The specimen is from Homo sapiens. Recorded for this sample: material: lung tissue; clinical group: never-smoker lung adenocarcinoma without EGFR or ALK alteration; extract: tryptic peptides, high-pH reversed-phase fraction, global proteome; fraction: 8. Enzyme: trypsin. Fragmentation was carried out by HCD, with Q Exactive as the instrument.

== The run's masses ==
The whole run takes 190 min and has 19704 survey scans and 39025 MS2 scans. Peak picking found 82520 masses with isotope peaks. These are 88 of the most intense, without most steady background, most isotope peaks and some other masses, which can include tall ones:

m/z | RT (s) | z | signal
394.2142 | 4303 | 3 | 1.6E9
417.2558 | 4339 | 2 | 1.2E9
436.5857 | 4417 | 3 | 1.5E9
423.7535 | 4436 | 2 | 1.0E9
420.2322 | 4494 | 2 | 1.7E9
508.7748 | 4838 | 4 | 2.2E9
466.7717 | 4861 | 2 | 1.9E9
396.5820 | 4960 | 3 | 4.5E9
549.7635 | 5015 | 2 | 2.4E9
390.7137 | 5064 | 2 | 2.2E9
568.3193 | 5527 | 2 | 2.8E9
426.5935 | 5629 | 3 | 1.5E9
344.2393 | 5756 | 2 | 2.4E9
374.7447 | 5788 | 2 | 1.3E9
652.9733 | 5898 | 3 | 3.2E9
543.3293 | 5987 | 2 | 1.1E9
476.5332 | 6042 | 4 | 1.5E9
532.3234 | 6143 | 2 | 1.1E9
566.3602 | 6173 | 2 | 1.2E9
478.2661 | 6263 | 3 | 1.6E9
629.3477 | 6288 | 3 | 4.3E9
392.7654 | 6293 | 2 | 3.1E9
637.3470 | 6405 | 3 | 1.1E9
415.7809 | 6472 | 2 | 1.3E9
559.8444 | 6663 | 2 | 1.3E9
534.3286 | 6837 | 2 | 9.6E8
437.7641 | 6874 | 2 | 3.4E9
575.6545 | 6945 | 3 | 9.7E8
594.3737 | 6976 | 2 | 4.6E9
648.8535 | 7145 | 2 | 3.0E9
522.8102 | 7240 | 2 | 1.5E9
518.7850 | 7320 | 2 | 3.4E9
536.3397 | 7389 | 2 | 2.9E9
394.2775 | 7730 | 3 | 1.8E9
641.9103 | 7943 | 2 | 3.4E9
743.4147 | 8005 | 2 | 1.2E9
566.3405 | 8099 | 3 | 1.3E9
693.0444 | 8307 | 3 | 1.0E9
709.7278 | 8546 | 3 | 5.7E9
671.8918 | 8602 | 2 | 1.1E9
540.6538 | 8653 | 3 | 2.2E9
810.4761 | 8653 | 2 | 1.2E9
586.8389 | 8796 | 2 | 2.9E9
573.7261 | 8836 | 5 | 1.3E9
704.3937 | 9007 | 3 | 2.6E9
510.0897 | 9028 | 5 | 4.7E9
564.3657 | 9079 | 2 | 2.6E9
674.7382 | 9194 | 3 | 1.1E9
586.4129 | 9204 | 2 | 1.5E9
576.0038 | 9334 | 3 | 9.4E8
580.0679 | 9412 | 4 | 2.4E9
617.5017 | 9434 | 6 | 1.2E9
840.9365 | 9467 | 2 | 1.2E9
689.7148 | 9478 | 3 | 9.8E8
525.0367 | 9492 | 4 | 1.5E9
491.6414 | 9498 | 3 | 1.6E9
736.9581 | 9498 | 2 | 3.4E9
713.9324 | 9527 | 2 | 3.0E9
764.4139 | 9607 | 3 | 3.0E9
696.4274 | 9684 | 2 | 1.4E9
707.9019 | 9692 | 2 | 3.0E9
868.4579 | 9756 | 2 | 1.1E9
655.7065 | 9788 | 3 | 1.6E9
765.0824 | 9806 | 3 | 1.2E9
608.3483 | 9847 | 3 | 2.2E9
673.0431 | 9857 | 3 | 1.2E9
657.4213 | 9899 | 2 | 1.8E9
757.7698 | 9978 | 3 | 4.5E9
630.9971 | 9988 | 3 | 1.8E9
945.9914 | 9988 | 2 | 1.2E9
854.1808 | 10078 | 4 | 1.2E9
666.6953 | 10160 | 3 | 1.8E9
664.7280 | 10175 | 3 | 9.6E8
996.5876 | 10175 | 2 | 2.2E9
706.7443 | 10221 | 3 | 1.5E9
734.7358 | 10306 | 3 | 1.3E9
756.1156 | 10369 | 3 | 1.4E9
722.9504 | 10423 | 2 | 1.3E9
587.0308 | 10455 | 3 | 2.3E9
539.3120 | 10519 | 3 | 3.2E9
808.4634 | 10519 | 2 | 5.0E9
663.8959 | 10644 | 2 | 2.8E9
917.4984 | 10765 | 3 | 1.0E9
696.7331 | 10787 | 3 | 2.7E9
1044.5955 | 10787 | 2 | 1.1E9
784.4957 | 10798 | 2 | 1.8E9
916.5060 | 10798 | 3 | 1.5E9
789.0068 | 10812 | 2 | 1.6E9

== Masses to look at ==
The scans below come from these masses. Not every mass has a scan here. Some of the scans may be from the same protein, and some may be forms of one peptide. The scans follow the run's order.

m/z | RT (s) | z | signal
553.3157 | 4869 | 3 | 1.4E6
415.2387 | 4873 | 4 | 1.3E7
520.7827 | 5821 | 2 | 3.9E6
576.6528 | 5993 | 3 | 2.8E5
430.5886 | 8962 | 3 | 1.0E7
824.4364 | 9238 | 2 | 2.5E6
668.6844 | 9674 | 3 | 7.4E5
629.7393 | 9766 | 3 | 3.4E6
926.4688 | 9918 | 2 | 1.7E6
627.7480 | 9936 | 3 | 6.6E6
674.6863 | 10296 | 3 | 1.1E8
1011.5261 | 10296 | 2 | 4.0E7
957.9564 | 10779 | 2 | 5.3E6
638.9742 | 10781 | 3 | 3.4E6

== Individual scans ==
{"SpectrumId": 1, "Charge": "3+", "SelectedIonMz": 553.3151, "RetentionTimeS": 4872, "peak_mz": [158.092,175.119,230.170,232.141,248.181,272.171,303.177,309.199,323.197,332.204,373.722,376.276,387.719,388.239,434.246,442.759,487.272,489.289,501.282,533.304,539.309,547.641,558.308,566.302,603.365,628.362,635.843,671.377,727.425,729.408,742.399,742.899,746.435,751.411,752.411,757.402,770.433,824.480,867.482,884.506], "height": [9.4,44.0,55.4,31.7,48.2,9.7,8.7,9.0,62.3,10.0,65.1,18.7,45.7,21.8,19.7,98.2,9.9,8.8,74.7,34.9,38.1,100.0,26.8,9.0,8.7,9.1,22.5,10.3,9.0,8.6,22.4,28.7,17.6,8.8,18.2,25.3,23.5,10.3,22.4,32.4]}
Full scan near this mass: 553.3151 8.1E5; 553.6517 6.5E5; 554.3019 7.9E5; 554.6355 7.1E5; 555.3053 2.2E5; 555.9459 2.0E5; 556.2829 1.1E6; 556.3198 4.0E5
Fragment matches: 175.119 is y1; 272.171 is y2; 884.506 is y7; 442.759 is y7 2+; 671.377 is y11 2+; 388.239 is b2; 489.289 is b3; 323.197 is b4 2+; 387.719 is b5 2+; 566.302 is b8 2+; 158.092 is y1-NH3; 770.433 is y6-NH3; 867.482 is y7-NH3; 434.246 is y7-NH3 2+; 628.362 is b4-NH3; 757.402 is b5-NH3; 547.641 is p-NH3 3+; 230.170 is intact tag
Peptide candidates:
  [TMT6plex]-SATREPPYRVPR	99%
Protein: Matrin-3 (MATR3, P43243)

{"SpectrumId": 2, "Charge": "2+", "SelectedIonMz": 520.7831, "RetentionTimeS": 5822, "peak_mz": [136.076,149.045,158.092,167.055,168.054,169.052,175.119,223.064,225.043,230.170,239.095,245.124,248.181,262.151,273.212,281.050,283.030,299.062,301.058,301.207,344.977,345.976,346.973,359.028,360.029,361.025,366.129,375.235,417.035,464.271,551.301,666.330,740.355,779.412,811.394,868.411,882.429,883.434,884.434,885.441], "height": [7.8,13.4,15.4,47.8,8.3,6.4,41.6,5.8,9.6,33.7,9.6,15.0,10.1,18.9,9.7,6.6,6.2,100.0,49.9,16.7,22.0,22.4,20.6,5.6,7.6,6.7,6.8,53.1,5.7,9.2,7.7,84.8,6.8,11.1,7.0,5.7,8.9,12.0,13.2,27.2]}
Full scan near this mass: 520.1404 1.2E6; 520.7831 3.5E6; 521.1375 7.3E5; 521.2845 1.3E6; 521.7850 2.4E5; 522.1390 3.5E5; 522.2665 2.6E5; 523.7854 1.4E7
Fragment matches: 175.119 is y1; 262.151 is y2; 375.235 is y3; 740.355 is y6; 301.207 is b1; 464.271 is b2; 551.301 is b3; 666.330 is b4; 779.412 is b5; 158.092 is y1-NH3; 245.124 is y2-NH3; 273.212 is a1; 366.129 is internal-YSD; 136.076 is imm Y; 230.170 is intact tag
Peptide candidates:
  [TMT6plex]-AYSDLSR	99%
Protein: Serum amyloid P-component (APCS, P02743)

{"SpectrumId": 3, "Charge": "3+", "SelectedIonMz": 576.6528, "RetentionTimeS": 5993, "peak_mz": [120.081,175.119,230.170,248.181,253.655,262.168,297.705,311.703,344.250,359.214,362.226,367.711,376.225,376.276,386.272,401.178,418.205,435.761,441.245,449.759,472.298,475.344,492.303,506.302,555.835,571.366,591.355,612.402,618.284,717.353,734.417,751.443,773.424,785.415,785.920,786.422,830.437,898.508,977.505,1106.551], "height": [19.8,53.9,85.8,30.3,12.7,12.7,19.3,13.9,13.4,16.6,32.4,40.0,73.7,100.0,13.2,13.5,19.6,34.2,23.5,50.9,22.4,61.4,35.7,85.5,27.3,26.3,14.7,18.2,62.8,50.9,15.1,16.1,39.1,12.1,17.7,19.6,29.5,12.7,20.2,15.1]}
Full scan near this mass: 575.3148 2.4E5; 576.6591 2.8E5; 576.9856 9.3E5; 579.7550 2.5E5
Fragment matches: 175.119 is y1; 418.205 is y3; 618.284 is y5; 717.353 is y6; 830.437 is y7; 977.505 is y8; 1106.551 is y9; 386.272 is b1; 262.168 is b2 2+; 311.703 is b3 2+; 751.443 is b4; 376.225 is b4 2+; 898.508 is b5; 449.759 is b5 2+; 506.302 is b6 2+; 555.835 is b7 2+; 591.355 is b8 2+; 401.178 is y3-NH3; 253.655 is b2-NH3 2+; 734.417 is b4-NH3; 367.711 is b4-NH3 2+; 441.245 is b5-NH3 2+; 120.081 is imm F; 230.170 is intact tag
Peptide candidates:
  [TMT6plex]-RHVEFLVAENER	99%
Protein: Nuclear receptor-binding factor 2 (NRBF2, Q96F24)

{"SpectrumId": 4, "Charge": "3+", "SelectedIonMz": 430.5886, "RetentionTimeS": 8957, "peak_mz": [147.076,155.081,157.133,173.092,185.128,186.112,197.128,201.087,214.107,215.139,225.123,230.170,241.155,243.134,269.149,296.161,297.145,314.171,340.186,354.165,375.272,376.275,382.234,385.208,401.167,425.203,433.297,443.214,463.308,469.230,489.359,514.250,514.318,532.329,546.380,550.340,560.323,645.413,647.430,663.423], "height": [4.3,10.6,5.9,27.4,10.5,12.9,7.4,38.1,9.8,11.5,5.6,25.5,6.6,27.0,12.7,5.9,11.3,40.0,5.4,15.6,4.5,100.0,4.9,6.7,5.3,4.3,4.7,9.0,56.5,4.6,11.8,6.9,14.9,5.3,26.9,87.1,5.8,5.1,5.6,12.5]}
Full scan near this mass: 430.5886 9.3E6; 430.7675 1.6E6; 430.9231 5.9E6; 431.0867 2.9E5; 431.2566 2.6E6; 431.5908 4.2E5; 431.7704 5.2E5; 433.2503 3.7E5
Fragment matches: 376.275 is y1; 463.308 is y2; 550.340 is y3; 663.423 is y4; 201.087 is b2; 314.171 is b3; 443.214 is b4; 514.250 is b5; 532.329 is y3-H2O; 645.413 is y4-H2O; 296.161 is b3-H2O; 425.203 is b4-H2O; 173.092 is a2; 157.133 is internal-AL-CO; 185.128 is internal-AL; 215.139 is internal-EL-CO; 225.123 is internal-EL-H2O; 243.134 is internal-EL; 230.170 is intact tag
Peptide candidates:
  AELEALLSSK[TMT6plex]	99%
Protein: Myosin-14 (MYH14, Q7Z406)

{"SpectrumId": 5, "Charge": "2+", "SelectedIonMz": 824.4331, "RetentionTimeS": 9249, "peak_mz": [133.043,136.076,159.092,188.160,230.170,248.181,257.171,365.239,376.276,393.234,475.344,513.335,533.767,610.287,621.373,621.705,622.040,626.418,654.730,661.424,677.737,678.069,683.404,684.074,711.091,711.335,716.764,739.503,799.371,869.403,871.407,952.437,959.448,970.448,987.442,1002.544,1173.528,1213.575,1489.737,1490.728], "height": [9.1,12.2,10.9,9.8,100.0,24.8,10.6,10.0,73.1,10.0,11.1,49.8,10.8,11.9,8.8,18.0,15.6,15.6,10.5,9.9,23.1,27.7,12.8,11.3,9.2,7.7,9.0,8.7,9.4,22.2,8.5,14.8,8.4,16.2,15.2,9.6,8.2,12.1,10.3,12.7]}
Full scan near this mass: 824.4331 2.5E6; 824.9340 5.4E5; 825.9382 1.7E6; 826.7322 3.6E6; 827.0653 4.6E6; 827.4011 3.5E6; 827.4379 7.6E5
Fragment matches: 376.276 is y1; 475.344 is y2; 661.424 is y3; 393.234 is b1; 610.287 is b3; 987.442 is b6; 1173.528 is b7; 365.239 is a1; 959.448 is a6; 133.043 is imm C(cam); 136.076 is imm Y; 159.092 is imm W; 230.170 is intact tag
Peptide candidates:
  [TMT6plex]-YGC[Carbamidomethyl]VDYWVK[TMT6plex]	99%
Protein: Thioredoxin-interacting protein (TXNIP, Q9H3M7)

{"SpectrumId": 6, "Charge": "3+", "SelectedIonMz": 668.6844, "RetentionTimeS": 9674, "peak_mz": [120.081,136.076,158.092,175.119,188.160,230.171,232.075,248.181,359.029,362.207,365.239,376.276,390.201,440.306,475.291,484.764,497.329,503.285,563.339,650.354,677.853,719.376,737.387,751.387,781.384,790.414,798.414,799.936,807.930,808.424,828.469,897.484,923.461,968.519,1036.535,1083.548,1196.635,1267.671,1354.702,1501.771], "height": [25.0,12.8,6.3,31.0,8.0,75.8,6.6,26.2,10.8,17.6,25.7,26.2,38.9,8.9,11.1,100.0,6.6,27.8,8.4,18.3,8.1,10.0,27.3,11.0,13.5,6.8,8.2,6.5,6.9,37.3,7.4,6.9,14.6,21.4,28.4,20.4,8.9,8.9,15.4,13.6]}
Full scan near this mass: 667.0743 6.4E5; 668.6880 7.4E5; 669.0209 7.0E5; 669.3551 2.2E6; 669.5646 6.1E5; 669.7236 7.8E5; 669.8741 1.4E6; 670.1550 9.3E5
Fragment matches: 175.119 is y1; 503.285 is y5; 650.354 is y6; 737.387 is y7; 808.424 is y8; 1083.548 is b9; 1267.671 is b11; 1354.702 is b12; 1501.771 is b13; 158.092 is y1-NH3; 719.376 is y7-H2O; 790.414 is y8-H2O; 120.081 is imm F; 230.171 is intact tag
Peptide candidates:
  [TMT6plex]-GD[Dehydrated]ADQASNILASFGLSAR	15%
  [TMT6plex]-GDAD[Dehydrated]QASNILASFGLSAR	15%
  [TMT6plex]-GDADQAS[Dehydrated]NILASFGLSAR	5%
Localization is not certain.
Protein: Matrin-3 (MATR3, P43243), if the peptide is right

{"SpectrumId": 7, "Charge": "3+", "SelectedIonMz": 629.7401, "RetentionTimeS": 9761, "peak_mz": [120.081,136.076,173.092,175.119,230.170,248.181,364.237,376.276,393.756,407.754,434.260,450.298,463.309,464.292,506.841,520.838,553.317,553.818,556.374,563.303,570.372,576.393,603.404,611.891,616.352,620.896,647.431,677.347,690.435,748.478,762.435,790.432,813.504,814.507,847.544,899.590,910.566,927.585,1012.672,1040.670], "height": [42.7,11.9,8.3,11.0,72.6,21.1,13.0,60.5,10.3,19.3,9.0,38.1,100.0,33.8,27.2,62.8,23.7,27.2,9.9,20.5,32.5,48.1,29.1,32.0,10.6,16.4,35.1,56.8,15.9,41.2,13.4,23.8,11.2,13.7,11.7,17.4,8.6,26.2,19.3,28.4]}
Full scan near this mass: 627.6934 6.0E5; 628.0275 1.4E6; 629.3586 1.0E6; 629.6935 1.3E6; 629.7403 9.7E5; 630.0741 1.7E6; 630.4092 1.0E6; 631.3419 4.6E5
Fragment matches: 376.276 is y1; 463.309 is y2; 576.393 is y3; 647.431 is y4; 748.478 is y5; 847.544 is y6; 364.237 is b4 2+; 814.507 is b5; 407.754 is b5 2+; 927.585 is b6; 464.292 is b6 2+; 1040.670 is b7; 520.838 is b7 2+; 570.372 is b8 2+; 620.896 is b9 2+; 910.566 is b6-NH3; 611.891 is b9-H2O 2+; 899.590 is a6; 1012.672 is a7; 173.092 is internal-TA; 230.170 is intact tag
Peptide candidates:
  [TMT6plex]-IRVESLLVTAISK[TMT6plex]	99%
Protein: ATP-dependent RNA helicase DHX15 (DHX15, O43143)

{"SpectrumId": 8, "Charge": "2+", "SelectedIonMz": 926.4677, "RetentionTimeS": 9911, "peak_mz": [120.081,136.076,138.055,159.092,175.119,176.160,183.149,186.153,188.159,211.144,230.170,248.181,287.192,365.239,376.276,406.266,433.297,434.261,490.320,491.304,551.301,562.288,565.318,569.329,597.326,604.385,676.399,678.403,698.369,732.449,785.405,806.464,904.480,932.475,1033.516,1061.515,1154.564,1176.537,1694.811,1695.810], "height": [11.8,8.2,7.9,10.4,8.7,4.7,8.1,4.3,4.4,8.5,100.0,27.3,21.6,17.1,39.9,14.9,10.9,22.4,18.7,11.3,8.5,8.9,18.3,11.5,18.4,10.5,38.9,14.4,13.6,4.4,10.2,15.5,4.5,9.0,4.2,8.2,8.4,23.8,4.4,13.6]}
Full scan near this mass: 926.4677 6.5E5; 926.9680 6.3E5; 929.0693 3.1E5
Fragment matches: 376.276 is y1; 433.297 is y2; 490.320 is y3; 676.399 is y4; 1154.564 is y8; 287.192 is b1; 434.261 is b2; 597.326 is b3; 698.369 is b4; 785.405 is b5; 932.475 is b6; 1061.515 is b7; 1176.537 is b8; 406.266 is a2; 569.329 is a3; 904.480 is a6; 1033.516 is a7; 120.081 is imm F; 136.076 is imm Y; 159.092 is imm W; 230.170 is intact tag
Peptide candidates:
  [TMT6plex]-GFYTSFEDWGGK[TMT6plex]	99%
Protein: Beta/gamma crystallin domain-containing protein 1 (CRYBG1, Q9Y4K1)

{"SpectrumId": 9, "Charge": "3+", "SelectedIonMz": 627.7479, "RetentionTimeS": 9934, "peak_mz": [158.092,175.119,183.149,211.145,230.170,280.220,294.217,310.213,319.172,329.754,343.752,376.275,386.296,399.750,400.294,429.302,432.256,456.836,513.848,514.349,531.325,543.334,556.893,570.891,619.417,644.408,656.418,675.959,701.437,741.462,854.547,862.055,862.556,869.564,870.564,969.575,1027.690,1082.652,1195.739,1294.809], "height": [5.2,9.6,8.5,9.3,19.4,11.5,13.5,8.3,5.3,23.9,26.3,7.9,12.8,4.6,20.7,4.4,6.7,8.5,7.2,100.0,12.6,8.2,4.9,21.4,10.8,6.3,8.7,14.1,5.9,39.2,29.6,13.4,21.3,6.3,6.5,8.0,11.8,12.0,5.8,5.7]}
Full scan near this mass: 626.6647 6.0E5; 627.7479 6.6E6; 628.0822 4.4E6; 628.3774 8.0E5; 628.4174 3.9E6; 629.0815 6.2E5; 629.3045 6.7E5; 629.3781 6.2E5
Fragment matches: 175.119 is y1; 319.172 is y3; 432.256 is y4; 531.325 is y5; 644.408 is y6; 741.462 is y7; 854.547 is y8; 969.575 is y9; 1082.652 is y10; 1195.739 is y11; 1294.809 is y12; 294.217 is b1 2+; 343.752 is b2 2+; 400.294 is b3 2+; 456.836 is b4 2+; 1027.690 is b5; 514.349 is b5 2+; 570.891 is b6 2+; 619.417 is b7 2+; 675.959 is b8 2+; 158.092 is y1-NH3; 183.149 is internal-LP-CO; 211.145 is internal-LP; 310.213 is internal-PLV; 230.170 is intact tag
Peptide candidates:
  [TMT6plex]-K[TMT6plex]VILDLPLVIGSR	99%
Protein: Thioredoxin-interacting protein (TXNIP, Q9H3M7)

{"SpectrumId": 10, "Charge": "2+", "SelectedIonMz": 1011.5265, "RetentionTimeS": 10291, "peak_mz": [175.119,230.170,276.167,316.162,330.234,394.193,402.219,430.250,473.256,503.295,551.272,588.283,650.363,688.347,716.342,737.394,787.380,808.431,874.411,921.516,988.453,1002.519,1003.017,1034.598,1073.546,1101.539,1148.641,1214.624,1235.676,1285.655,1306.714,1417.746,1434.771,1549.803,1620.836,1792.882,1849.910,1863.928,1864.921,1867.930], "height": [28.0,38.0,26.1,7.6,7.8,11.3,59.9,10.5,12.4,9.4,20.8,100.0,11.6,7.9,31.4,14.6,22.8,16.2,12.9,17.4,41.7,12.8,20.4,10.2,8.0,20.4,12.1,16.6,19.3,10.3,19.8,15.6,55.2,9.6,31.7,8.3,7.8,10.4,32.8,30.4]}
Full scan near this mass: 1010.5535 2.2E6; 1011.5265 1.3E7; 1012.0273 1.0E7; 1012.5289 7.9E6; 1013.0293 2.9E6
Fragment matches: 175.119 is y1; 503.295 is y5; 650.363 is y6; 737.394 is y7; 808.431 is y8; 921.516 is y9; 1034.598 is y10; 1148.641 is y11; 1235.676 is y12; 1306.714 is y13; 1434.771 is y14; 1549.803 is y15; 1620.836 is y16; 402.219 is b2; 473.256 is b3; 588.283 is b4; 716.342 is b5; 787.380 is b6; 874.411 is b7; 988.453 is b8; 1101.539 is b9; 1214.624 is b10; 1285.655 is b11; 316.162 is y3-NH3; 1417.746 is y14-NH3; 688.347 is a5; 1073.546 is a9; 1002.519 is p-H2O 2+; 1003.017 is p-NH3 2+; 230.170 is intact tag
Peptide candidates:
  [TMT6plex]-GDADQASNILASFGLSAR	99%
Protein: Matrin-3 (MATR3, P43243)

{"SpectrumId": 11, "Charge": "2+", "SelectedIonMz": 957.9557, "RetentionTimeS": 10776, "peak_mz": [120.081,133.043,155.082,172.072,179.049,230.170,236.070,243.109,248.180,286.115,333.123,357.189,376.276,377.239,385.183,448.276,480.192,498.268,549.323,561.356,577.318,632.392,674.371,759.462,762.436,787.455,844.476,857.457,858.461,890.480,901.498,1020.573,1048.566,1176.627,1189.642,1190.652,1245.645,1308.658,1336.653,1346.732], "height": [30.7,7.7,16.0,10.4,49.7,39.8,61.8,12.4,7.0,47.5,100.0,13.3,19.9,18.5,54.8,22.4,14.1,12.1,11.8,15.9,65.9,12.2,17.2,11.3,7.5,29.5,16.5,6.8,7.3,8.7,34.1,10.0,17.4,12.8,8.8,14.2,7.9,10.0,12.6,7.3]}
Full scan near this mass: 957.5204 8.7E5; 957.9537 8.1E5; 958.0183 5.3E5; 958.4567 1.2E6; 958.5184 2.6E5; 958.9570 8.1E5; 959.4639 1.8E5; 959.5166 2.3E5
Fragment matches: 179.049 is y1; 236.070 is y2; 333.123 is y3; 480.192 is y4; 377.239 is b1; 448.276 is b2; 577.318 is b3; 674.371 is b4; 787.455 is b5; 844.476 is b6; 901.498 is b7; 1048.566 is b8; 1176.627 is b9; 1336.653 is b10; 549.323 is a3; 759.462 is a5; 1020.573 is a8; 1308.658 is a10; 155.082 is internal-PG; 120.081 is imm F; 133.043 is imm C(cam); 230.170 is intact tag
Peptide candidates:
  [TMT6plex]-FAEPIGGFQC[Carbamidomethyl]VFPGC[Carbamidomethyl]	99%
Protein: Protein phosphatase methylesterase 1 (PPME1, Q9Y570)

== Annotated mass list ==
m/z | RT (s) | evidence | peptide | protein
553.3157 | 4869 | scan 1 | [TMT6plex]-SATREPPYRVPR | MATR3
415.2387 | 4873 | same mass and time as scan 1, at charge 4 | [TMT6plex]-SATREPPYRVPR | MATR3
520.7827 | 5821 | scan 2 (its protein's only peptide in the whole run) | [TMT6plex]-AYSDLSR | APCS (rests on one peptide)
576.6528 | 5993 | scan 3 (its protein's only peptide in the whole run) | [TMT6plex]-RHVEFLVAENER | NRBF2 (rests on one peptide)
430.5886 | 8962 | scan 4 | AELEALLSSK[TMT6plex] | MYH14
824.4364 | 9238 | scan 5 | [TMT6plex]-YGC[Carbamidomethyl]VDYWVK[TMT6plex] | TXNIP
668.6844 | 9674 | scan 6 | [TMT6plex]-GD[Dehydrated]ADQASNILASFGLSAR (only a guess) | MATR3, if the peptide is right
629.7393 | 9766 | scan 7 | [TMT6plex]-IRVESLLVTAISK[TMT6plex] | DHX15
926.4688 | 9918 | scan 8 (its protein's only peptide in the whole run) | [TMT6plex]-GFYTSFEDWGGK[TMT6plex] | CRYBG1 (rests on one peptide)
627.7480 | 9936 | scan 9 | [TMT6plex]-K[TMT6plex]VILDLPLVIGSR | TXNIP
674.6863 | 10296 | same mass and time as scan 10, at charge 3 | [TMT6plex]-GDADQASNILASFGLSAR | MATR3
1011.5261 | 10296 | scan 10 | [TMT6plex]-GDADQASNILASFGLSAR | MATR3
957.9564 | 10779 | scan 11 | [TMT6plex]-FAEPIGGFQC[Carbamidomethyl]VFPGC[Carbamidomethyl] | PPME1
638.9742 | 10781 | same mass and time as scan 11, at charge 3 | [TMT6plex]-FAEPIGGFQC[Carbamidomethyl]VFPGC[Carbamidomethyl] | PPME1

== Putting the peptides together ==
- Scans 1 and 10: 2 peptides of Matrin-3 (MATR3, P43243). These scans cover residues 103-120 and 164-175 of its 847 residues. Scan 6 may belong here too.
- Scans 5 and 9: 2 peptides of Thioredoxin-interacting protein (TXNIP, Q9H3M7). These scans cover residues 118-126 and 287-299 of its 391 residues.